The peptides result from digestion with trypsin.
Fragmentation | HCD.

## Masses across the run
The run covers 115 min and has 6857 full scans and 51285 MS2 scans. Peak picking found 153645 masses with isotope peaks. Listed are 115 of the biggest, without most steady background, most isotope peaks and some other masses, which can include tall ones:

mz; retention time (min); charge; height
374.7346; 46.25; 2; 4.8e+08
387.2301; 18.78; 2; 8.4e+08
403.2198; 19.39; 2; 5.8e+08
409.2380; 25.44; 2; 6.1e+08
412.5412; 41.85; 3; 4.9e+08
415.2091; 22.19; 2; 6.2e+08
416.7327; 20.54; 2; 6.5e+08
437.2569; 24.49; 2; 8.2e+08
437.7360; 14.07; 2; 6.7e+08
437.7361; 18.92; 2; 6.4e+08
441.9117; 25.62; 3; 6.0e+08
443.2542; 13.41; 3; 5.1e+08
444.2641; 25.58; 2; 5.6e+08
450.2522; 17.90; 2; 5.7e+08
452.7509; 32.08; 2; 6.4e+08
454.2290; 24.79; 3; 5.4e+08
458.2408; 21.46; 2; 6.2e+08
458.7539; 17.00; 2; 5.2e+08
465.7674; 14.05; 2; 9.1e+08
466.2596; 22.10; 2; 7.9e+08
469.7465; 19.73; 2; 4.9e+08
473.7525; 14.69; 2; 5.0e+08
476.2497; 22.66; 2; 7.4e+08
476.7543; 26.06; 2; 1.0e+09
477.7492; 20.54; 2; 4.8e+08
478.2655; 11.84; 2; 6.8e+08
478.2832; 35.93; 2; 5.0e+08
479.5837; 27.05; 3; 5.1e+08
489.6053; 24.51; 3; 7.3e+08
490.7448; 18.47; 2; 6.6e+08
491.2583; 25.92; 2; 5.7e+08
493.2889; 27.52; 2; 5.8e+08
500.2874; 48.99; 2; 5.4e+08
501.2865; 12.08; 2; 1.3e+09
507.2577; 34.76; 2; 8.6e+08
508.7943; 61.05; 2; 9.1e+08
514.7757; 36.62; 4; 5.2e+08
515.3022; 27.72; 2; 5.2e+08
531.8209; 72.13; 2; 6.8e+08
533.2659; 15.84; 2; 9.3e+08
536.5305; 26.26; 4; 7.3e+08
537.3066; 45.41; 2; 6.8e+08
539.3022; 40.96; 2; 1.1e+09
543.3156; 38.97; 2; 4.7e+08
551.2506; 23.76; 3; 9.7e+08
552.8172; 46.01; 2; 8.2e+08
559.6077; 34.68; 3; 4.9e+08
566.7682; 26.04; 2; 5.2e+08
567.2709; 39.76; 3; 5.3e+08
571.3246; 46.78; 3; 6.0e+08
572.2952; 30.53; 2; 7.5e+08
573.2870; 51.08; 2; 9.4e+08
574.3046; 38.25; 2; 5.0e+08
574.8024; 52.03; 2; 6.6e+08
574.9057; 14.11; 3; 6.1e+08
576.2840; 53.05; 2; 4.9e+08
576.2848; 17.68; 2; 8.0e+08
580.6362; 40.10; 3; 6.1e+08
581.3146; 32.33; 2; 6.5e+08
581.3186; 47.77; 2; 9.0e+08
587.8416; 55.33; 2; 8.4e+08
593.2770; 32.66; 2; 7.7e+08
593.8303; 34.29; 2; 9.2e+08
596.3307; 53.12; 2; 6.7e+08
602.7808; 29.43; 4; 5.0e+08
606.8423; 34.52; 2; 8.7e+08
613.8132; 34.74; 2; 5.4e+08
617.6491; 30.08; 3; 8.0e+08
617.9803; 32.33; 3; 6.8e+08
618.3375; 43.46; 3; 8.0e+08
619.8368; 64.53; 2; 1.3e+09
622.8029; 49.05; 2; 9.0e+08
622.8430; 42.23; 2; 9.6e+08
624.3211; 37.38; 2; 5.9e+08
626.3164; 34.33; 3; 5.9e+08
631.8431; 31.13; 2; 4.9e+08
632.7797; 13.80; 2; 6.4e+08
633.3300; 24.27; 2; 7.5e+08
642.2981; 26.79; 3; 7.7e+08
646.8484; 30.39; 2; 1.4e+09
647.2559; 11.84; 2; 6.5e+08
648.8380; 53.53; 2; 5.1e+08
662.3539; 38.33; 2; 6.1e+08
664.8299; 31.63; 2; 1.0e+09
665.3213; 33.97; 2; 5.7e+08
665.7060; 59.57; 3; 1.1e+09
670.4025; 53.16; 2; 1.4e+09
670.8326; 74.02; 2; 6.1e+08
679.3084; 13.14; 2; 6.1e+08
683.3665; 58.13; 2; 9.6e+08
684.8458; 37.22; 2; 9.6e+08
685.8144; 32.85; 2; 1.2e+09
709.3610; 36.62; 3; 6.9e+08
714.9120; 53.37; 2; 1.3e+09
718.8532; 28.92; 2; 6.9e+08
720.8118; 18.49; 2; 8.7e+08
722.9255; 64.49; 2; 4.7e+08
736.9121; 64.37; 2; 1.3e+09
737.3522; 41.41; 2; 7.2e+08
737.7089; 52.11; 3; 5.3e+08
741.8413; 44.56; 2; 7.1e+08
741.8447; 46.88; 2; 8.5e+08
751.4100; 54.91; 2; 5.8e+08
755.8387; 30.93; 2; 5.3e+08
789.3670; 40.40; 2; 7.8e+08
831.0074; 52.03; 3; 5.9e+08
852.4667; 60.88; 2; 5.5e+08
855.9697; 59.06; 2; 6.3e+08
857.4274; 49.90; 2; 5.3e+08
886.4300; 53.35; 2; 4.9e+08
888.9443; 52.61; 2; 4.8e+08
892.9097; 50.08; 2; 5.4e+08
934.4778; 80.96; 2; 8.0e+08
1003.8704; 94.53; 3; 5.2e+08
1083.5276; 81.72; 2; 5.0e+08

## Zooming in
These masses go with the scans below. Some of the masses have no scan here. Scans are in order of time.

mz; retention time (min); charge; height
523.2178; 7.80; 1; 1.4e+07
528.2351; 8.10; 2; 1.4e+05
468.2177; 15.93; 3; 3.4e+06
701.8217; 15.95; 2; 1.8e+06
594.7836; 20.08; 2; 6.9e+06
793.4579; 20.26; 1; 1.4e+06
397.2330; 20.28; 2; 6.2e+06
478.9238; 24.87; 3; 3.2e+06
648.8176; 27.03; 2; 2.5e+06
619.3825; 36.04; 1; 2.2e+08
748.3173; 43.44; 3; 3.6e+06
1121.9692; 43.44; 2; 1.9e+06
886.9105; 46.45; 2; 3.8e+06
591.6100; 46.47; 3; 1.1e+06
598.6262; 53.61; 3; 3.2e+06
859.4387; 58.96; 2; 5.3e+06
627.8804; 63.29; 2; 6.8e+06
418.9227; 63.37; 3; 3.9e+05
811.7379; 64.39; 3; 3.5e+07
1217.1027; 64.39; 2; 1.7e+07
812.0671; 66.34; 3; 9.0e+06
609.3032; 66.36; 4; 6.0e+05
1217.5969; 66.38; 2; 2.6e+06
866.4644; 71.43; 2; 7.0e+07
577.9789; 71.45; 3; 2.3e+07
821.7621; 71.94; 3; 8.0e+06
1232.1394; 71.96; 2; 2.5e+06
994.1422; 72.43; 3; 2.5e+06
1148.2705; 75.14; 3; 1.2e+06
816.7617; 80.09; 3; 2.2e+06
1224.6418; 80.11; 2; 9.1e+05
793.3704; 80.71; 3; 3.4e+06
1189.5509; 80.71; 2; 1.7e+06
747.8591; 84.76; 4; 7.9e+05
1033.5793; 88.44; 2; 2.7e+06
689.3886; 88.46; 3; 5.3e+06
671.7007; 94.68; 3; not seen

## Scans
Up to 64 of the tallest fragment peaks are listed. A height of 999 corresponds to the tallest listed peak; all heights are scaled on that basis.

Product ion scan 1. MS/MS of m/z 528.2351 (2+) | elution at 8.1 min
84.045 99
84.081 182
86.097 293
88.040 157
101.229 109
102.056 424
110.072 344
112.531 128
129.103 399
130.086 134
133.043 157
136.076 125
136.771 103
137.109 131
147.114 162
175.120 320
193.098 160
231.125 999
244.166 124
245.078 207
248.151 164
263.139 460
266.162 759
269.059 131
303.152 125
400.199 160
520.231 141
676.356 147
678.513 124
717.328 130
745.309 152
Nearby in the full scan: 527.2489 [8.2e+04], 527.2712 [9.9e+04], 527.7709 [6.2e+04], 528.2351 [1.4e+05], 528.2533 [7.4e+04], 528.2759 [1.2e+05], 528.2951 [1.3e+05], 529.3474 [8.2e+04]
Marked peaks: -
Candidate peptides: unidentified

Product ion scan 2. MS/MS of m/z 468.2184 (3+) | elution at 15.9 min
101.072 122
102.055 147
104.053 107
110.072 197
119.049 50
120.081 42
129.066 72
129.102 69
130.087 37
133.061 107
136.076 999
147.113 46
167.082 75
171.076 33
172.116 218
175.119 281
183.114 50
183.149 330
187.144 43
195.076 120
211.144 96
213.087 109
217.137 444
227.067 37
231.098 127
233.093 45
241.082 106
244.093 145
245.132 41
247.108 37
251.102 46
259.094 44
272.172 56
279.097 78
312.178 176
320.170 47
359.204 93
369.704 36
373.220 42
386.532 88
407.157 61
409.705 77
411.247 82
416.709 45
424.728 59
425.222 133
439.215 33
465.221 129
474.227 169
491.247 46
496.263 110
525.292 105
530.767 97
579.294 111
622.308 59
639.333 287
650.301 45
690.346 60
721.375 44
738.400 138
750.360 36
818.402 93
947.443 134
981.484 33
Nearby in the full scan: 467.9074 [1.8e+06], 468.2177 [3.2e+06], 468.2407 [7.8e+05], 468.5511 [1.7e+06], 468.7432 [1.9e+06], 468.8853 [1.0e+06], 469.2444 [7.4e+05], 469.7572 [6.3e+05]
Marked peaks:
imm Y	136.076
y5	639.333
y1	175.119
imm H	110.072
y2	312.178
a1	102.055
DQ internal	244.093
y6	738.400
y7-NH3^2	425.222
NNVH internal	465.221
a2	231.098
imm Q	101.072
b2-H2O	241.082
y4	525.292
y3	411.247
YD internal	279.097
YDQ internal	407.157
y5-NH3	622.308
y5^2	320.170
y8^2	491.247
YD-CO internal	251.102
y6-NH3	721.375
b2	259.094
y6^2	369.704
y8	981.484
Candidate peptides:
1. EEYDQVNNVHR 99%
Probably mixed in: MIPIEGAGHHSPR [z=3] - b2 245.132, y2 272.172, y3 359.204, y4 496.263, y6 690.346, y8 818.402, y9 947.443

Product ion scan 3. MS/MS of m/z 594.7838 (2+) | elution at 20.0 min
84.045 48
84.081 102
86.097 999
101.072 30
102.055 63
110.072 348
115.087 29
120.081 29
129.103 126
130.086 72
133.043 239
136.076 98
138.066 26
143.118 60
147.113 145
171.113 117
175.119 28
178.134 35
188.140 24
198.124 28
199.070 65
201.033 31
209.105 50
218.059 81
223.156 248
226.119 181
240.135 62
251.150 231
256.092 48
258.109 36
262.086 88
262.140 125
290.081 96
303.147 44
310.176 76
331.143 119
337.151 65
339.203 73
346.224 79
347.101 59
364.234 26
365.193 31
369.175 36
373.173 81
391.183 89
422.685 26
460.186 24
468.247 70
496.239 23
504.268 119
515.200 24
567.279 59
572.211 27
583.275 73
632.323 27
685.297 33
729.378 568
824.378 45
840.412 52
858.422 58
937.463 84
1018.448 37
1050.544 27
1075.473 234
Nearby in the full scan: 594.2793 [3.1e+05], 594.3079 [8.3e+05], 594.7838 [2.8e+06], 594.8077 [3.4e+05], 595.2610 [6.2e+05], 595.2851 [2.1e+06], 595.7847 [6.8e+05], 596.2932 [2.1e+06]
Marked peaks:
imm L/I	86.097
y6	729.378
imm C(cam)	133.043
y9	1075.473
PQ internal	226.119
y1	147.113
y1-H2O	129.103
y2	262.140
y4	504.268
b3	331.143
b2	171.113
imm K-NH3	84.081
C(+57.02)E internal	290.081
y3	391.183
C(+57.02)E-CO internal	262.086
y3-H2O	373.173
GC(+57.02) internal	218.059
PQI internal	339.203
PQIED internal	583.275
y1-NH3	130.086
EPQI internal	468.247
imm E	102.055
a2	143.118
GC(+57.02)E internal	347.101
y7	858.422
y7-H2O	840.412
imm E-H2O	84.045
a3	303.147
y8	1018.448
b6	685.297
y6^2	365.193
imm Q	101.072
PQ-CO internal	198.124
y5	632.323
b4	460.186
Candidate peptides:
1. IGC(+57.02)EPQIEDK 99%
Probably mixed in: HLIAADAGEYK [z=2] - b2 251.150, y2 310.176, b3 364.234, y4 496.239, y5 567.279, y8 824.378, y9 937.463, y10 1050.544

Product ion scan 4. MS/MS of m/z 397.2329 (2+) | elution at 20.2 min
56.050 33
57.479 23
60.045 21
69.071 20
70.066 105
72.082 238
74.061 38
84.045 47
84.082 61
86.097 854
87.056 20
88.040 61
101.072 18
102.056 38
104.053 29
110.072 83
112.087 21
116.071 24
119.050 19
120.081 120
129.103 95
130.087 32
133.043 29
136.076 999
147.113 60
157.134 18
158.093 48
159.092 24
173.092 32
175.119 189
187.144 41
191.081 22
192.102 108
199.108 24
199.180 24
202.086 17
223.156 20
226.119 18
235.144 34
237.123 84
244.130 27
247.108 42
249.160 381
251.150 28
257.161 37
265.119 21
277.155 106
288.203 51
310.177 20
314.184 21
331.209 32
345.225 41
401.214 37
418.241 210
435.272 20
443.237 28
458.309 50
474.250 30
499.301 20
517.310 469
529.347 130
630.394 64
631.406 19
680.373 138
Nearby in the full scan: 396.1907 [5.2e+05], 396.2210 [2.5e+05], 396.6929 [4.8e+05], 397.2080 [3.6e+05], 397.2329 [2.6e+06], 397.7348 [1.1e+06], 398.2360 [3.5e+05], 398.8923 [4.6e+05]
Marked peaks:
imm Y	136.076
imm L/I	86.097
y5	517.310
a2	249.160
imm V	72.082
y4	418.241
y1	175.119
y6	680.373
b2	277.155
y1-NH3	158.093
y2-NH3	257.161
y4-NH3	401.214
y3	331.209
VSG internal	244.130
imm R-NH3	112.087
y3-NH3	314.184
imm S	60.045
y5-H2O	499.301
VSG-H2O internal	226.119
Candidate peptides:
1. LYVSGVR 90%

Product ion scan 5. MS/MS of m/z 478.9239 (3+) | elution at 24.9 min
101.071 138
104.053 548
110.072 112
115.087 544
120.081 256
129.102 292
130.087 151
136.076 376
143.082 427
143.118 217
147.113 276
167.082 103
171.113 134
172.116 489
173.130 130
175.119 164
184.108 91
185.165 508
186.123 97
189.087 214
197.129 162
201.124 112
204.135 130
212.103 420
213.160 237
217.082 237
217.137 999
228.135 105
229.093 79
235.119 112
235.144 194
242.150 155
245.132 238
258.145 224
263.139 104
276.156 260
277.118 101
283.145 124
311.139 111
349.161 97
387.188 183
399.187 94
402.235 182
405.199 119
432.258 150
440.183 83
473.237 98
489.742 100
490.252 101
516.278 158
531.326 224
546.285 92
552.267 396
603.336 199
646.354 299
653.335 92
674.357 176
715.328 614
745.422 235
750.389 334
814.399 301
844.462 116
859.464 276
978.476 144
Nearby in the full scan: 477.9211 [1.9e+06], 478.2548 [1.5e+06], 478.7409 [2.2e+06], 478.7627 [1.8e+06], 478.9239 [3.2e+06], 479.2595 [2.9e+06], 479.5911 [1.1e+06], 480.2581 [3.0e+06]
Marked peaks:
a2	217.137
imm M	104.053
y7	750.389
y1-H2O	129.102
y1	147.113
b2	245.132
y4	402.235
y5	516.278
y1-NH3	130.087
y9	978.476
y2	204.135
imm H	110.072
y9^2	489.742
NPH internal	349.161
y2-H2O	186.123
y10^2	546.285
y6	653.335
Candidate peptides:
1. MLVINNPHNPTGK 98%

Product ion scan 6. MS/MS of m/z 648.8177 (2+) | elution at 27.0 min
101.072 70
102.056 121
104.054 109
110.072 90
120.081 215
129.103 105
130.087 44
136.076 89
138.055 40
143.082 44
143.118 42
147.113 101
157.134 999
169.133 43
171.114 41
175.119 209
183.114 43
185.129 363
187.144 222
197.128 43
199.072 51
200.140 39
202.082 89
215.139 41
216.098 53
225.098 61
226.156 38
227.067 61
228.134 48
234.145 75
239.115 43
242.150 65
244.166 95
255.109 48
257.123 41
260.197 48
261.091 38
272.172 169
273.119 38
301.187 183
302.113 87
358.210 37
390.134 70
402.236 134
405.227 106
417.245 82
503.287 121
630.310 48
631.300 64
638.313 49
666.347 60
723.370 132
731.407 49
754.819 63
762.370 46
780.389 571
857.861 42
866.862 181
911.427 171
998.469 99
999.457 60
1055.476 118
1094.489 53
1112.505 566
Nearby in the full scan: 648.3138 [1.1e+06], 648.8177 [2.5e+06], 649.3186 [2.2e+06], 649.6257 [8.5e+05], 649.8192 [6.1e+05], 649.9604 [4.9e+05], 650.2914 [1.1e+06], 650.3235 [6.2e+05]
Marked peaks:
a2	157.134
y8	780.389
y12	1112.505
b2	185.129
y3	301.187
y9	911.427
y4	402.236
y7	723.370
y5	503.287
y11	1055.476
imm M	104.054
y1-H2O	129.103
y1	147.113
y10	998.469
y2	244.166
imm Y	136.076
GGS internal	202.082
b3	242.150
y6	666.347
y12-H2O	1094.489
LGG internal	228.134
y8-H2O	762.370
y1-NH3	130.087
LG-CO internal	143.118
LG internal	171.114
y2-H2O	226.156
Candidate peptides:
1. ALGGSMGGYTTGPK 99%

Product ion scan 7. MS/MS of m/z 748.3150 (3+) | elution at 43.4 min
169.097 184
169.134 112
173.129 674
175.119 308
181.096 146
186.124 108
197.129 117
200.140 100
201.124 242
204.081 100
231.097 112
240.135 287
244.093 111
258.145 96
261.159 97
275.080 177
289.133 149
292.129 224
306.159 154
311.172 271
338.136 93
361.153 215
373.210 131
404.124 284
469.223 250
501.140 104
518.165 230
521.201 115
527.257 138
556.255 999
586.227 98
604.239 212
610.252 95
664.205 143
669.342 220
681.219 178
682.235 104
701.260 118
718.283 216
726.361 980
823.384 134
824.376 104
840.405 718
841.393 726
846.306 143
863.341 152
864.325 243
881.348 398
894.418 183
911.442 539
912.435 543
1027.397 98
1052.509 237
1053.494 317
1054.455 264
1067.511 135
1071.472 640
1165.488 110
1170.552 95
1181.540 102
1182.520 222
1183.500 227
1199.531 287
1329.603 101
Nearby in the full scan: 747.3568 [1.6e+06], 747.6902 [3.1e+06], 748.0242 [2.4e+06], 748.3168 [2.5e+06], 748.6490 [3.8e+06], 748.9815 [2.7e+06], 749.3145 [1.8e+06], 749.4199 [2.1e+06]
Marked peaks:
y4	556.255
y6	726.361
y7	840.405
a2	173.129
y9	1071.472
y8	911.442
b7	881.348
y1	175.119
GIS-H2O internal	240.135
y10	1199.531
C(+57.02)NE internal	404.124
y9-NH3	1054.455
y3	469.223
b7-NH3	864.325
b2	201.124
C(+57.02)NEN internal	518.165
YQ internal	292.129
y5	669.342
b6	718.283
b3	361.153
b5	604.239
y8-NH3	894.418
C(+57.02)N internal	275.080
y2	306.159
b7-H2O	863.341
y2-NH3	289.133
y7-NH3	823.384
b6-NH3	701.260
NENY internal	521.201
NE internal	244.093
b5-H2O	586.227
GIS internal	258.145
Candidate peptides:
1. TVC(+57.02)NENYYQC(+57.02)ANGISYMR 99%

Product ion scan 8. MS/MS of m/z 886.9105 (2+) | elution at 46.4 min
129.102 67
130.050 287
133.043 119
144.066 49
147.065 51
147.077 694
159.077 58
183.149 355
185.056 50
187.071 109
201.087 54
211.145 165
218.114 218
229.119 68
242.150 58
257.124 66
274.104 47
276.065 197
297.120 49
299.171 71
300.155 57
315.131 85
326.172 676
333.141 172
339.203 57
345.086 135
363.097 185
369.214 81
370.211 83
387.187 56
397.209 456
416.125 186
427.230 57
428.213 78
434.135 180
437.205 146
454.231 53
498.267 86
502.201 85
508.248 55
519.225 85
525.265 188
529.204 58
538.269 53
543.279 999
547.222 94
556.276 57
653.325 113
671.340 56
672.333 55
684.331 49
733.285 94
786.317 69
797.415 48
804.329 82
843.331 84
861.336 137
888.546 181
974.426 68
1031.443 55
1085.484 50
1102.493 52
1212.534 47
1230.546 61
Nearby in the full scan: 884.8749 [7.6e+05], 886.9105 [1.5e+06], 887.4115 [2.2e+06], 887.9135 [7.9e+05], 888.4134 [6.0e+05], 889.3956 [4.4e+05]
Marked peaks:
y5	543.279
y1	147.077
PID internal	326.172
PIDA internal	397.209
PI-CO internal	183.149
y1-NH3	130.050
y2	218.114
b2	276.065
y5-H2O	525.265
b4-H2O	416.125
b3	363.097
b4	434.135
y3	333.141
PI internal	211.145
b9	861.336
b3-H2O	345.086
a1	133.043
y6-H2O	653.325
GE internal	187.071
b5	547.222
b7	733.285
a5	519.225
y3-H2O	315.131
b9-H2O	843.331
LGAQ internal	370.211
y4-H2O	428.213
AGLG internal	299.171
b8-H2O	786.317
b10	974.426
ID internal	229.119
GAQ internal	257.124
b13	1230.546
ALG internal	242.150
SA internal	159.077
b5-H2O	529.204
QPI internal	339.203
LGE internal	300.155
DSAL internal	387.187
y6	671.340
b11	1031.443
y2-NH3	201.087
QPID internal	454.231
b12	1102.493
b13-H2O	1212.534
DSA internal	274.104
Candidate peptides:
1. C(+57.02)DSALGEAGLGAQPIDAQ 99%

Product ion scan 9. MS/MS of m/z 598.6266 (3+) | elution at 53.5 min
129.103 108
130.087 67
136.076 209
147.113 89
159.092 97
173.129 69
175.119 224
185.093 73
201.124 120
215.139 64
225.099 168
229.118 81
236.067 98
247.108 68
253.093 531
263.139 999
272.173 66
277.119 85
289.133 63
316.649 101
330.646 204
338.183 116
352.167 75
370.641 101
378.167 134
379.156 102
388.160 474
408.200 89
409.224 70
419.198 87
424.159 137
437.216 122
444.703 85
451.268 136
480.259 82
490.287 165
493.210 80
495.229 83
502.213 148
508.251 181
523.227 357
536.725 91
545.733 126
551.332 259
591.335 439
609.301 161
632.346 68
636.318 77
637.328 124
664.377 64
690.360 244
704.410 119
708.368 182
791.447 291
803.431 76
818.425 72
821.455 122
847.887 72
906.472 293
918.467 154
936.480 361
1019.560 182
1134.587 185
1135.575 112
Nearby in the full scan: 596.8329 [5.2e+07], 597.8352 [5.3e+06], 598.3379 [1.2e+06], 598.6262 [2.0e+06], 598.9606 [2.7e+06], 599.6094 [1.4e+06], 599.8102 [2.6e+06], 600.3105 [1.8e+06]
Marked peaks:
b2	253.093
b7^2	388.160
y5	591.335
b5	523.227
y8	906.472
y7	791.447
y1	175.119
b6^2	330.646
y10	1134.587
y9	1019.560
a2	225.099
y4	490.287
b9^2	502.213
b4	424.159
b10^2	545.733
SL internal	201.124
y6	704.410
b7-H2O^2	379.156
b10-H2O^2	536.725
HGNV internal	408.200
b8^2	444.703
a5	495.229
DL internal	229.118
b9-H2O^2	493.210
y11^2	636.318
SL-CO internal	173.129
LT internal	215.139
y2-NH3	289.133
Candidate peptides:
1. DHGNVHDLDSLTALMR 99%

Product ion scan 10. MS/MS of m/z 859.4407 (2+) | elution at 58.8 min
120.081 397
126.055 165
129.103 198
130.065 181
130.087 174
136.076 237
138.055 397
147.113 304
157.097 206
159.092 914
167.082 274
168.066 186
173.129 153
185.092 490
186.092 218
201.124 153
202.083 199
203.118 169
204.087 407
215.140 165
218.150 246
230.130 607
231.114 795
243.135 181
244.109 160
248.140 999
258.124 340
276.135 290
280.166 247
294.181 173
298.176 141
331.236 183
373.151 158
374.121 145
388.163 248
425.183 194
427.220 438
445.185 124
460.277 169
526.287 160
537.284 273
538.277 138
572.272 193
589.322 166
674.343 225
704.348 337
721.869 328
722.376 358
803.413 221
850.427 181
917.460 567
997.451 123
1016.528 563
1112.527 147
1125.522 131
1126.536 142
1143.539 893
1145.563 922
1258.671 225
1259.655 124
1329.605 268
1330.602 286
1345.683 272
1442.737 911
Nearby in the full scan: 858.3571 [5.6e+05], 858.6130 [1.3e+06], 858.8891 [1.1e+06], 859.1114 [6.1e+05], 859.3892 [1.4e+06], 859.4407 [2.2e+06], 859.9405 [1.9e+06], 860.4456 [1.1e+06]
Marked peaks:
a2	248.140
y10	1145.563
y13	1442.737
y8	917.460
y9	1016.528
PS internal	185.092
PSIE internal	427.220
imm F	120.081
y13^2 iso1	722.376
b2-H2O	258.124
y6	704.348
y13^2	721.869
y1	147.113
b2	276.135
PS-H2O internal	167.082
y12	1345.683
PSI-H2O internal	280.166
y2	218.150
y7	803.413
PS-CO internal	157.097
y1-H2O	129.103
y3	331.236
IE internal	243.135
precursor-H2O^2	850.427
y1-NH3	130.087
y4	460.277
y5	589.322
IE-CO internal	215.140
PSIEV internal	526.287
y2-NH3	201.124
b10-NH3	1112.527
DEE internal	374.121
PSI internal	298.176
Candidate peptides:
1. QFPSIEVNVDEELAK 99%

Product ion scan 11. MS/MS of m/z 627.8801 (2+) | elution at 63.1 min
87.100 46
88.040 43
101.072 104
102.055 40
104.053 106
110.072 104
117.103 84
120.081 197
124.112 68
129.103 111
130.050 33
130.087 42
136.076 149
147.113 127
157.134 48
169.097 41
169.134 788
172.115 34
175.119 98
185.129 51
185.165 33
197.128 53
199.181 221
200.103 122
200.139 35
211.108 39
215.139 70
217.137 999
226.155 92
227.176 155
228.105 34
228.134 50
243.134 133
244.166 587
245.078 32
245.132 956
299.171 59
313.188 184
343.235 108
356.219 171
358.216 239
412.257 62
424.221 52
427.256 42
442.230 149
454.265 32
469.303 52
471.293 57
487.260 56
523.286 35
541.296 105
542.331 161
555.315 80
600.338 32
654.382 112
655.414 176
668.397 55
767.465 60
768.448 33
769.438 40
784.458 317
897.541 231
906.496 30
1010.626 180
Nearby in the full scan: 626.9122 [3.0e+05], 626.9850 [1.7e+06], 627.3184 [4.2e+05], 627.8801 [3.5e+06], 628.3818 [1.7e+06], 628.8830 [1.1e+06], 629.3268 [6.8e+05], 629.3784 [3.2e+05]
Marked peaks:
a2	217.137
b2	245.132
VP-CO internal	169.134
y2	244.166
b7	784.458
b3	358.216
y8	897.541
LL-CO internal	199.181
IAQ internal	313.188
y9	1010.626
y6	655.414
LLE internal	356.219
y5	542.331
LL internal	227.176
EIAQ internal	442.230
LE internal	243.134
y1	147.113
AQ internal	200.103
y1-H2O	129.103
y3	343.235
imm M	104.053
imm Q	101.072
y2-H2O	226.155
LE-CO internal	215.139
IAQV internal	412.257
AQV internal	299.171
MLLE internal	487.260
VP internal	197.128
LLEI internal	469.303
IA internal	185.129
QV internal	228.134
IA-CO internal	157.134
y1-NH3	130.087
LEIA internal	427.256
imm E	102.055
QV-CO internal	200.139
b5	600.338
y4-NH3	454.265
Candidate peptides:
1. LMLLEIAQVPK 99%

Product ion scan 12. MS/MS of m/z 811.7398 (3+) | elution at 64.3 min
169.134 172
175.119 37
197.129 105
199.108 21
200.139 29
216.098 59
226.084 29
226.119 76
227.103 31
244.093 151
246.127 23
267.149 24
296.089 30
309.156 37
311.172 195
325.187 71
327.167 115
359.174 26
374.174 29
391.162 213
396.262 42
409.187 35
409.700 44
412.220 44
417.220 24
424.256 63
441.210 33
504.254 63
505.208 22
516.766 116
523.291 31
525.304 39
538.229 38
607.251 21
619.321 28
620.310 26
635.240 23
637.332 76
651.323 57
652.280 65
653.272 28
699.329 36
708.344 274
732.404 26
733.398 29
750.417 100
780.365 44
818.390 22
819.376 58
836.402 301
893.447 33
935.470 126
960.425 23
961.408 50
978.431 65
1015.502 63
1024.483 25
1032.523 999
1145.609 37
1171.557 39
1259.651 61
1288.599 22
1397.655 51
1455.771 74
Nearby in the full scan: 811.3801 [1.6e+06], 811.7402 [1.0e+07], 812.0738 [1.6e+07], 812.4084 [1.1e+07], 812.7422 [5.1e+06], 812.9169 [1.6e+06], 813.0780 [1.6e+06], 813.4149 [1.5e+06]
Marked peaks:
y10	1032.523
y8	836.402
y7	708.344
b3	391.162
PVN internal	311.172
PV-CO internal	169.134
b2	244.093
y9	935.470
y10^2	516.766
PQT internal	327.167
PV internal	197.129
PQTPVN internal	637.332
PQ internal	226.119
y14	1455.771
NIP internal	325.187
b8	978.431
PVNI internal	424.256
y10-NH3	1015.502
y5	504.254
y12	1259.651
a2	216.098
y8-NH3	819.376
y6	651.323
b8-NH3	961.408
TPVN internal	412.220
y8-H2O^2	409.700
b4	538.229
y1	175.119
PQT-H2O internal	309.156
y11	1145.609
FFN internal	409.187
NPQT internal	441.210
PQTPV internal	523.291
b2-H2O	226.084
FNP internal	359.174
y4	417.220
b8-H2O	960.425
b11	1288.599
y8-H2O	818.390
TP internal	199.108
Candidate peptides:
1. NEFFNPQTPVNIPVQGFSNGAR 99%
Probably mixed in: IIPEFMIQGGDFTR [z=2] - y7 780.365, y8 893.447, y9 1024.483, y10 1171.557, y12 1397.655

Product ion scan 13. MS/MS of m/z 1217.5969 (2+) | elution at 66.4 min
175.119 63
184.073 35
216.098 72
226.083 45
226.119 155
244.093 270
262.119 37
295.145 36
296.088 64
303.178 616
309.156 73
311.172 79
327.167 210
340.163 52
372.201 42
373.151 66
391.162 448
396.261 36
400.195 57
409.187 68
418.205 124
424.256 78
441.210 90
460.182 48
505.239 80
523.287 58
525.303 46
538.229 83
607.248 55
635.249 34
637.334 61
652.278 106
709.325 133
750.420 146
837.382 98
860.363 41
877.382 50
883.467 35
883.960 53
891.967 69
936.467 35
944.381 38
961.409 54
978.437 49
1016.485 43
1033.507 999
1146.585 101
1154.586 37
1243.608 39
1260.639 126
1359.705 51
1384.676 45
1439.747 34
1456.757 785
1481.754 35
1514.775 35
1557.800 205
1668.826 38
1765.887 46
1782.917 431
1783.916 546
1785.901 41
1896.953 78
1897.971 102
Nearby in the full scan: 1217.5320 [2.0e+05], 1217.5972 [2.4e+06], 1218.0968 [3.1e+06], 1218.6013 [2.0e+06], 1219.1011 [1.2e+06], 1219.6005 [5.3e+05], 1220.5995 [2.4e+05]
Relative to scan 12, this peptide measures about 0.98 Da heavier. Shared peaks include that scan's b2, b3, b4, b8 and y1. Shifted by that mass: scan 12's y4 to 418.205, y5 to 505.239, y7 to 709.325, y8 to 837.382, y9 to 936.467.
Marked peaks:
y10	1033.507
y14	1456.757
y3	303.178
y17 iso1	1783.916
b3	391.162
y17	1782.917
b2	244.093
PQT internal	327.167
y15	1557.800
PQ internal	226.119
y7	709.325
y12	1260.639
y4	418.205
b5	652.278
y18 iso1	1897.971
y11	1146.585
y8	837.382
NPQT internal	441.210
b4	538.229
y5	505.239
PVN internal	311.172
PVNI internal	424.256
y18	1896.953
PQT-H2O internal	309.156
a2	216.098
y17^2	891.967
FFN internal	409.187
b3-H2O	373.151
y1	175.119
PQTPVN internal	637.334
PQTPV internal	523.287
y4-H2O	400.195
b8-NH3	961.409
NPQ internal	340.163
y13	1359.705
b7	877.382
b8	978.437
b16-NH3	1765.887
b2-H2O	226.083
b12-NH3	1384.676
y10-NH3	1016.485
b7-NH3	860.363
y12-NH3	1243.608
y16-NH3	1668.826
FN internal	262.119
FF internal	295.145
y9	936.467
y14-NH3	1439.747
b5-NH3	635.249
Candidate peptides:
1. NEFFNPQTPVNIPVQGFSN(+0.98)GAR 99%

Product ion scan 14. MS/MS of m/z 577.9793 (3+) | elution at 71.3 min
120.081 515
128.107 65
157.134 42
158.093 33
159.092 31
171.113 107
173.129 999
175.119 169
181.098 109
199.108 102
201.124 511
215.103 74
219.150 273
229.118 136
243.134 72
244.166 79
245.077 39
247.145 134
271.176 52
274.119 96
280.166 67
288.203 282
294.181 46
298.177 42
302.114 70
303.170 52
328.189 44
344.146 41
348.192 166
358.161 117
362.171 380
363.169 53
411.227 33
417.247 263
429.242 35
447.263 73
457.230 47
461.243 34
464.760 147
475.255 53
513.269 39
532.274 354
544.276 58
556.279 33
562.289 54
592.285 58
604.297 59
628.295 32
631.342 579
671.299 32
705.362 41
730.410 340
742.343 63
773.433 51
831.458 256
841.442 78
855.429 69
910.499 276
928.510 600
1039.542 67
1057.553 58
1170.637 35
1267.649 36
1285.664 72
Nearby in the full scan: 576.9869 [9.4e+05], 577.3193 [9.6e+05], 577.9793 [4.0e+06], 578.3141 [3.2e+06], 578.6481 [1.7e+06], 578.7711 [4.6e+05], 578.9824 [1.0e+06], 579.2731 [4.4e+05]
Marked peaks:
a2	173.129
y8	928.510
y5	631.342
imm F	120.081
b2	201.124
FVD internal	362.171
y4	532.274
y6	730.410
y2	288.203
y8-H2O	910.499
FV-CO internal	219.150
y3	417.247
y7	831.458
y1	175.119
b3	348.192
y8^2	464.760
DL internal	229.118
FV internal	247.145
DLE internal	358.161
PT-H2O internal	181.098
PT-CO internal	171.113
PT internal	199.108
VD internal	215.103
b4	447.263
y11	1285.664
LE internal	243.134
PTV-H2O internal	280.166
y9-H2O	1039.542
b5-H2O	544.276
y9	1057.553
b5	562.289
IFVD internal	475.255
y2-NH3	271.176
VDLE internal	457.230
VDL internal	328.189
PTV internal	298.177
VDE internal	344.146
DE internal	245.077
y11-H2O	1267.649
y10	1170.637
y1-NH3	158.093
Candidate peptides:
1. SIFVDLEPTVVDEIR 99%

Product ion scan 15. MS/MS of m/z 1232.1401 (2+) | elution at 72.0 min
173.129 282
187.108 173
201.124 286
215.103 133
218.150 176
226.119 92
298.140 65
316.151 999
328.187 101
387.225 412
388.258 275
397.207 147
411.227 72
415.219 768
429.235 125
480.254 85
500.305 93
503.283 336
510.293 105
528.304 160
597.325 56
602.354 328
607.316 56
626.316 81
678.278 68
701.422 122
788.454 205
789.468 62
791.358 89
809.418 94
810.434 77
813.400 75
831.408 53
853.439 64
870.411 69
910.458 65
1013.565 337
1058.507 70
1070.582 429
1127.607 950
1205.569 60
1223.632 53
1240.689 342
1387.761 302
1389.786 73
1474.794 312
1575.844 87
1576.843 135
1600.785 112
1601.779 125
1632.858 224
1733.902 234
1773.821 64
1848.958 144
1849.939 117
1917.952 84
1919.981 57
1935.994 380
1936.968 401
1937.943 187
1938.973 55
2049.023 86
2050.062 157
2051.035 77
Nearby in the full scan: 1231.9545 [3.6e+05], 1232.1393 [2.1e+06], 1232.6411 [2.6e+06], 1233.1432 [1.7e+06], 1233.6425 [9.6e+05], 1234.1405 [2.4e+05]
Marked peaks:
b3	316.151
y12	1127.607
b4	415.219
y11	1070.582
a4	387.225
y13	1240.689
y10	1013.565
y5	503.283
y6	602.354
y15	1474.794
y14	1387.761
b2	201.124
a2	173.129
y4	388.258
y18	1733.902
y17	1632.858
y8	788.454
y2	218.150
SV internal	187.108
b5	528.304
b4-H2O	397.207
y16 iso1	1576.843
VD internal	215.103
y7	701.422
b5-H2O	510.293
DVI internal	328.187
a5	500.305
PQ internal	226.119
y16	1575.844
y20-H2O	1917.952
PQSVVD internal	626.316
b8-H2O	813.400
b11-H2O	1058.507
b3-H2O	298.140
b12-H2O	1205.569
b6-H2O	597.325
precursor-NH3^2	1223.632
b8	831.408
Candidate peptides:
1. TVDVISDTGTSFLGGPQSVVDGLAK 99%

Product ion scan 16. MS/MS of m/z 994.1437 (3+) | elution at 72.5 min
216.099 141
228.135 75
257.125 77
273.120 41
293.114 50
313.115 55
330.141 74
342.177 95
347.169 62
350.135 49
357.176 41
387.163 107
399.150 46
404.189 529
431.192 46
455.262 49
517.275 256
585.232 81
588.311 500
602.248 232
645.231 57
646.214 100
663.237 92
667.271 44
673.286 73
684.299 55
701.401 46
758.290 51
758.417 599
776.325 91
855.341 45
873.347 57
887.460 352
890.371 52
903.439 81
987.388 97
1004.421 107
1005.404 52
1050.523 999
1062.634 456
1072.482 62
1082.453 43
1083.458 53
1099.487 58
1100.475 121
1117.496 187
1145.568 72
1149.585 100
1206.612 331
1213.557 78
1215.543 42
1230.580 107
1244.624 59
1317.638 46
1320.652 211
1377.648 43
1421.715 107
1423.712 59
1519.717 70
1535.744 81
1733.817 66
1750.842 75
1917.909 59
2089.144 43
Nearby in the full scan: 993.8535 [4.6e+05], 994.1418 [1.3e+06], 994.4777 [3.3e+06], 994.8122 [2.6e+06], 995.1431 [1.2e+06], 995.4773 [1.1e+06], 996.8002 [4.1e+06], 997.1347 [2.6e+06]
Marked peaks:
y10	1050.523
y8	758.417
y4	404.189
y6	588.311
y9	887.460
y12	1206.612
y5	517.275
y13	1320.652
b11	1117.496
SQ internal	216.099
b11-NH3	1100.475
y14	1421.715
y4-NH3	387.163
b10	1004.421
b12	1230.580
b7-NH3	646.214
y11	1149.585
b10-NH3	987.388
LNN internal	342.177
b7	663.237
b8	776.325
y15	1535.744
b12-NH3	1213.557
y17	1750.842
LN internal	228.135
y3-NH3	330.141
y17-NH3	1733.817
y3	347.169
b11-H2O	1099.487
b7-H2O	645.231
b9-NH3	873.347
b9	890.371
YE internal	293.114
LNNI internal	455.262
YEG internal	350.135
y7	701.401
SQNT internal	431.192
y2-NH3	273.120
NEL internal	357.176
Candidate peptides:
1. SGGMSNELNNIISQNTNGVYEGIAIGGDR 99%

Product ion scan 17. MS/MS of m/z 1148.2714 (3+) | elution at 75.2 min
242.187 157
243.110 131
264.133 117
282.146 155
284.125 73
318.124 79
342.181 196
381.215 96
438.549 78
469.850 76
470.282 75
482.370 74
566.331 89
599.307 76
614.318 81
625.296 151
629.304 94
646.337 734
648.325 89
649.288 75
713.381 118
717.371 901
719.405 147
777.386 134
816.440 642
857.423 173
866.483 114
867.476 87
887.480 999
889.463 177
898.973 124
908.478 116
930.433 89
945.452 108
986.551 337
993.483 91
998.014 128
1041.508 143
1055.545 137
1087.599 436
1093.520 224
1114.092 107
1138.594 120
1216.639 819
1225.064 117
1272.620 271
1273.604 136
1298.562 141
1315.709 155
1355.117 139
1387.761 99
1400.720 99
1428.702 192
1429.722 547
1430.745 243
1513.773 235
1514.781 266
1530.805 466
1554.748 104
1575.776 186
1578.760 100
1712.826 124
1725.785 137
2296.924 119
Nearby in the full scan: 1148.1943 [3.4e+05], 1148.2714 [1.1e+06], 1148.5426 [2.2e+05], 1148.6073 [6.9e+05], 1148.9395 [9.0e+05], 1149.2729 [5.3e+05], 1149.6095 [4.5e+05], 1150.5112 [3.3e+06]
Marked peaks:
y8	887.480
y6	717.371
y11	1216.639
y5	646.337
y7	816.440
y14	1530.805
y10	1087.599
y9	986.551
b14 iso1	1514.781
b14	1513.773
PPF internal	342.181
b2	242.187
y12	1315.709
PPFPAD internal	625.296
b20-NH3^2	1055.545
b19-H2O^2	998.014
b8	866.483
y5-NH3	629.304
b5-NH3	566.331
PTTVTN internal	614.318
y2-NH3	318.124
PAD internal	284.125
Candidate peptides:
1. LKPPFPADIGLFGC(+57.02)PTTVTNVETVAVAPTIC(+57.02)R with an M+1 precursor 85%

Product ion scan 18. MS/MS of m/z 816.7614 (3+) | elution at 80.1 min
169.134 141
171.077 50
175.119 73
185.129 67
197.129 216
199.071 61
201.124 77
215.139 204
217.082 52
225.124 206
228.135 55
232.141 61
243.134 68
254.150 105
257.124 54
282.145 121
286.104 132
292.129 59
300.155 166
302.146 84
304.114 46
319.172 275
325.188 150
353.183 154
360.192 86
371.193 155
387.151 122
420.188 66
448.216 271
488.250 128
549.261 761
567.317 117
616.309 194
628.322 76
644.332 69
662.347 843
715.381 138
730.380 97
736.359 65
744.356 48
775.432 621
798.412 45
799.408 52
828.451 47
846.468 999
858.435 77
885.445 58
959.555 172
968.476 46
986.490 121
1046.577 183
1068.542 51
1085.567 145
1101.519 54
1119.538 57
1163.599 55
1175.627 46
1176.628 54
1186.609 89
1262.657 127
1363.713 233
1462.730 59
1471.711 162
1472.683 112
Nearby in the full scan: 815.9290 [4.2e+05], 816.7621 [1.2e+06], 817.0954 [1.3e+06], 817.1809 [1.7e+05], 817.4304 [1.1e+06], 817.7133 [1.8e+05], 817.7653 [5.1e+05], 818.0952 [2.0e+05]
Marked peaks:
y8	846.468
y6	662.347
y5	549.261
y7	775.432
y3	319.172
y4	448.216
y13	1363.713
PV internal	197.129
b2-H2O	225.124
a2	215.139
PVYQQ internal	616.309
y10	1046.577
y9	959.555
b3	300.155
b14-H2O	1471.711
b4	371.193
b4-H2O	353.183
GAPV internal	325.188
b10	1085.567
PV-CO internal	169.134
PVYQQV internal	715.381
SES-H2O internal	286.104
PVYQ internal	488.250
y12	1262.657
b3-H2O	282.145
b9	986.490
b6	567.317
b14-NH3	1472.683
b7	730.380
b11	1186.609
PVY internal	360.192
y3-NH3	302.146
VT internal	201.124
b8	858.435
y1	175.119
y6-H2O	644.332
b2	243.134
IA internal	185.129
YQQ internal	420.188
SE-H2O internal	199.071
y2	232.141
YQ internal	292.129
QV internal	228.135
QQ internal	257.124
y11 iso1	1176.628
SE internal	217.082
b10-NH3	1068.542
y8-H2O	828.451
y11	1175.627
b9-H2O	968.476
SES internal	304.114
Candidate peptides:
1. ELGAPVYQQVTSESIAILTESGR 99%

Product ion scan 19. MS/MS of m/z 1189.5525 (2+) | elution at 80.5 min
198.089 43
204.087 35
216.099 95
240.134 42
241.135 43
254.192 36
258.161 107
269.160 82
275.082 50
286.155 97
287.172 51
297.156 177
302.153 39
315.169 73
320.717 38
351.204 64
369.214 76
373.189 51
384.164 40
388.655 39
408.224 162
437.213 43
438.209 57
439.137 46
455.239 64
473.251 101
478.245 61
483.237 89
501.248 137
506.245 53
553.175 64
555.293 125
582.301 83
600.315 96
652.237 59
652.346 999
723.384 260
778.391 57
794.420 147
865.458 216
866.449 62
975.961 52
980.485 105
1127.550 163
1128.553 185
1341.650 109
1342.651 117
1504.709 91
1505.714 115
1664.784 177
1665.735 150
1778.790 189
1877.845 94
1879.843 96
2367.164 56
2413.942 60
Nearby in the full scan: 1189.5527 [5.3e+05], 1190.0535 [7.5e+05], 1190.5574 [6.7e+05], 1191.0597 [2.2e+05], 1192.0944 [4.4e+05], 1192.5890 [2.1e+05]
Marked peaks:
y6	652.346
y7	723.384
y9	865.458
y16	1778.790
y11 iso1	1128.553
b4-H2O	297.156
y11	1127.550
y4	408.224
y8	794.420
b5	501.248
y5	555.293
y13 iso1	1342.651
y14 iso1	1505.714
y13	1341.650
VW-CO internal	258.161
y10	980.485
a5	473.251
VW internal	286.155
b6	600.315
b3	216.099
y17	1877.845
y14	1504.709
b5-H2O	483.237
b6-H2O	582.301
b4	315.169
y3	351.204
NC(+57.02)YD internal	553.175
SVW internal	373.189
a4	287.172
NC(+57.02) internal	275.082
b3-H2O	198.089
AAP internal	240.134
PFG internal	302.153
Candidate peptides:
1. AGSVWVNC(+57.02)YDVFDAAAPFGGFK 99%

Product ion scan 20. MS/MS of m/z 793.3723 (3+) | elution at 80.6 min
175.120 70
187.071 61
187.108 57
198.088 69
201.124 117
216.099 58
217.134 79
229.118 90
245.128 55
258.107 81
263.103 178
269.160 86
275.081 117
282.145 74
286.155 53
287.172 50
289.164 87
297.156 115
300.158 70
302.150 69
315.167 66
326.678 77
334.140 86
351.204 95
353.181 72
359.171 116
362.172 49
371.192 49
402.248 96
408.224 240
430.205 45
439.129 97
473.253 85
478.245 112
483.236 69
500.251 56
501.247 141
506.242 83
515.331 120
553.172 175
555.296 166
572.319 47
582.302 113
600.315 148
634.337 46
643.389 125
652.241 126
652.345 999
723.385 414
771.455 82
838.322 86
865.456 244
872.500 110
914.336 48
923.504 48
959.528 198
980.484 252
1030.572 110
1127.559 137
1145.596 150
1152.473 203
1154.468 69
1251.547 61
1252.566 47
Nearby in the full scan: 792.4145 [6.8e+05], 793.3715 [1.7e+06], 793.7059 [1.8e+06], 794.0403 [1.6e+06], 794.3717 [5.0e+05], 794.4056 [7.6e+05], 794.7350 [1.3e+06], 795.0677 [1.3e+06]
The same neutral mass as scan 19, in a different charge state and at about the same time. Shared peaks include that scan's y3, y4, y5, y6, y7, y9, y10 and y11.
Marked peaks:
y6	652.345
y7	723.385
y10	980.484
y9	865.456
y4	408.224
b10	1152.473
FD internal	263.103
NC(+57.02)YD internal	553.172
y5	555.296
b6	600.315
b5	501.247
y11	1127.559
NC(+57.02) internal	275.081
PFGG internal	359.171
b4-H2O	297.156
b6-H2O	582.302
C(+57.02)YD internal	439.129
y3	351.204
FDA internal	334.140
a5	473.253
PFGGF internal	506.242
DAA internal	258.107
PF-CO internal	217.134
y6^2	326.678
PFG internal	302.150
b5-H2O	483.236
b3-H2O	198.088
b4	315.167
b11	1251.547
DA internal	187.071
b3	216.099
SV internal	187.108
PF internal	245.128
VW internal	286.155
a4	287.172
DVF internal	362.172
a6	572.319
Candidate peptides:
1. AGSVWVNC(+57.02)YDVFDAAAPFGGFK 99%

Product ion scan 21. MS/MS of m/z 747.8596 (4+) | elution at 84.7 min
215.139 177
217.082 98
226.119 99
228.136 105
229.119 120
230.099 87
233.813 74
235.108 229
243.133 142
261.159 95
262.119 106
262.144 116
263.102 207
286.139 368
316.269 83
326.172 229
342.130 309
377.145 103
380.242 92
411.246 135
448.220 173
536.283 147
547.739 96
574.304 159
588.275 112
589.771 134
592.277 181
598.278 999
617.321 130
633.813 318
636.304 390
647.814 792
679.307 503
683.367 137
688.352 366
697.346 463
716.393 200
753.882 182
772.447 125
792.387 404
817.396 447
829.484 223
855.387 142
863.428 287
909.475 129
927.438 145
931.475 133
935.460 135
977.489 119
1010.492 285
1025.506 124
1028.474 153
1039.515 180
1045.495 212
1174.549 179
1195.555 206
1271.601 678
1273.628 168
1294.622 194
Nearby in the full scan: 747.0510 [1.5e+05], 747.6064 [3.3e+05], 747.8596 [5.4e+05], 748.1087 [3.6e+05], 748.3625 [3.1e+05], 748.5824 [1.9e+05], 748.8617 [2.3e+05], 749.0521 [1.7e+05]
Marked peaks:
y10	1271.601
y6	817.396
y10^2	636.304
b3	286.139
y5	688.352
PED internal	342.130
y9	1174.549
y4	574.304
y8-NH3	1028.474
y3	411.246
NFD internal	377.145
Candidate peptides:
1. GLDFQGIEHVINFDMPEDIENYVHR with an M+1 precursor 90%

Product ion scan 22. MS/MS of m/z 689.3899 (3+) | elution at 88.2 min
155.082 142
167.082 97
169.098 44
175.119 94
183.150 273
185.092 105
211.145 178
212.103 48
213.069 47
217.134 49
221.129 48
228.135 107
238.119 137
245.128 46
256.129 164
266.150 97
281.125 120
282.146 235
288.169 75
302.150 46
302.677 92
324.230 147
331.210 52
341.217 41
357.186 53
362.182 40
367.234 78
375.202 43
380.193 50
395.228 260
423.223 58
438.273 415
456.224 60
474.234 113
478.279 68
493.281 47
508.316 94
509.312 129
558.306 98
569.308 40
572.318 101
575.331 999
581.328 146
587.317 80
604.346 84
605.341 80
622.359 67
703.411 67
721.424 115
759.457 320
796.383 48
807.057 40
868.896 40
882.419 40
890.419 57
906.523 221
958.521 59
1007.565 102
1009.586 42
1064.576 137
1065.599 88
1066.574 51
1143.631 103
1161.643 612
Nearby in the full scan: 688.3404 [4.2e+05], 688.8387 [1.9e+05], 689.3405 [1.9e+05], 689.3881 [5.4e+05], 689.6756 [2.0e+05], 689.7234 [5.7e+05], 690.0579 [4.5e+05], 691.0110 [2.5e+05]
Marked peaks:
y5	575.331
y11	1161.643
PILN internal	438.273
y7	759.457
PI-CO internal	183.150
b4	395.228
b3	282.146
y8	906.523
PI internal	211.145
PGT internal	256.129
PIL internal	324.230
y11^2	581.328
PG internal	155.082
PGT-H2O internal	238.119
PGTFA internal	474.234
LN internal	228.135
b2	185.092
y11-H2O	1143.631
y9	1007.565
y11-H2O^2	572.318
y5-NH3	558.306
b2-H2O	167.082
y1	175.119
b5	508.316
b6-H2O	604.346
PGTFAL internal	587.317
a4	367.234
y5^2	288.169
y4	478.279
b6	622.359
y3	331.210
PF-CO internal	217.134
NP internal	212.103
PFG internal	302.150
PF internal	245.128
AP internal	169.098
ILN internal	341.217
Candidate peptides:
1. (+42.01)-AAPILNPSVPGTFALPFGVR 99%

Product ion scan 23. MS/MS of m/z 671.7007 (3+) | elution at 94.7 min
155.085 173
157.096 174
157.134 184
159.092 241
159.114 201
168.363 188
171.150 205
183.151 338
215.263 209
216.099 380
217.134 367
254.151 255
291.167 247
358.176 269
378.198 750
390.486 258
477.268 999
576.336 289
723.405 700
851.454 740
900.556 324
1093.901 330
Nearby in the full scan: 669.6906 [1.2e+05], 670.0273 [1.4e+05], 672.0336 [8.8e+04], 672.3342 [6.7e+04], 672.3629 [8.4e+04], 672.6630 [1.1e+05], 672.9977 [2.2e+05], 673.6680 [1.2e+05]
Marked peaks:
y5	477.268
y4	378.198
y7	723.405
y6	576.336
y3	291.167
a2	157.134
Candidate peptides:
1. ALPLPFGGYFVQFVVSSGK 90%

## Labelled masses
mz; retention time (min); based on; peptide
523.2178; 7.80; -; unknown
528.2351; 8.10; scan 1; unknown
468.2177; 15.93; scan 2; EEYDQVNNVHR
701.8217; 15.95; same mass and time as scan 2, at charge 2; EEYDQVNNVHR
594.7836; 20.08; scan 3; IGC(+57.02)EPQIEDK
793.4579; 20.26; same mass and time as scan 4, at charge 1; LYVSGVR
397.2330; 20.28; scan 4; LYVSGVR
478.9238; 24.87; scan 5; MLVINNPHNPTGK
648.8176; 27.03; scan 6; ALGGSMGGYTTGPK
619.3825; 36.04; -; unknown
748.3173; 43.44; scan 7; TVC(+57.02)NENYYQC(+57.02)ANGISYMR
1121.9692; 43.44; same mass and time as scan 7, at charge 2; TVC(+57.02)NENYYQC(+57.02)ANGISYMR
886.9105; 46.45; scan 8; C(+57.02)DSALGEAGLGAQPIDAQ
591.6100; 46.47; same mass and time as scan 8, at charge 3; C(+57.02)DSALGEAGLGAQPIDAQ
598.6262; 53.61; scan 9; DHGNVHDLDSLTALMR
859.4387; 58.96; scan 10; QFPSIEVNVDEELAK
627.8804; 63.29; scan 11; LMLLEIAQVPK
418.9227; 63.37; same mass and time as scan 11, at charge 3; LMLLEIAQVPK
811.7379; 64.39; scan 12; NEFFNPQTPVNIPVQGFSNGAR
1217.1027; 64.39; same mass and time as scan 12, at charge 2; NEFFNPQTPVNIPVQGFSNGAR
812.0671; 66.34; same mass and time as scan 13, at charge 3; NEFFNPQTPVNIPVQGFSN(+0.98)GAR
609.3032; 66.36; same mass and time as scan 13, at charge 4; NEFFNPQTPVNIPVQGFSN(+0.98)GAR
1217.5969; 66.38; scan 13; NEFFNPQTPVNIPVQGFSN(+0.98)GAR
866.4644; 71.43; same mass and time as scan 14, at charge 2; SIFVDLEPTVVDEIR
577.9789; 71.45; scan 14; SIFVDLEPTVVDEIR
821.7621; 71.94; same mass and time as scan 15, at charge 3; TVDVISDTGTSFLGGPQSVVDGLAK
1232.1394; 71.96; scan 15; TVDVISDTGTSFLGGPQSVVDGLAK
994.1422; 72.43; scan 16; SGGMSNELNNIISQNTNGVYEGIAIGGDR
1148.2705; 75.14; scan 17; LKPPFPADIGLFGC(+57.02)PTTVTNVETVAVAPTIC(+57.02)R with an M+1 precursor
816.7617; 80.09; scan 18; ELGAPVYQQVTSESIAILTESGR
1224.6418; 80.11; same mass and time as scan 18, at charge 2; ELGAPVYQQVTSESIAILTESGR
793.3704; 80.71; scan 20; AGSVWVNC(+57.02)YDVFDAAAPFGGFK
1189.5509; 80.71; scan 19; AGSVWVNC(+57.02)YDVFDAAAPFGGFK
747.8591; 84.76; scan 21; GLDFQGIEHVINFDMPEDIENYVHR with an M+1 precursor
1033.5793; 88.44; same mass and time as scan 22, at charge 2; (+42.01)-AAPILNPSVPGTFALPFGVR
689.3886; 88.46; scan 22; (+42.01)-AAPILNPSVPGTFALPFGVR
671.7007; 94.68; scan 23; ALPLPFGGYFVQFVVSSGK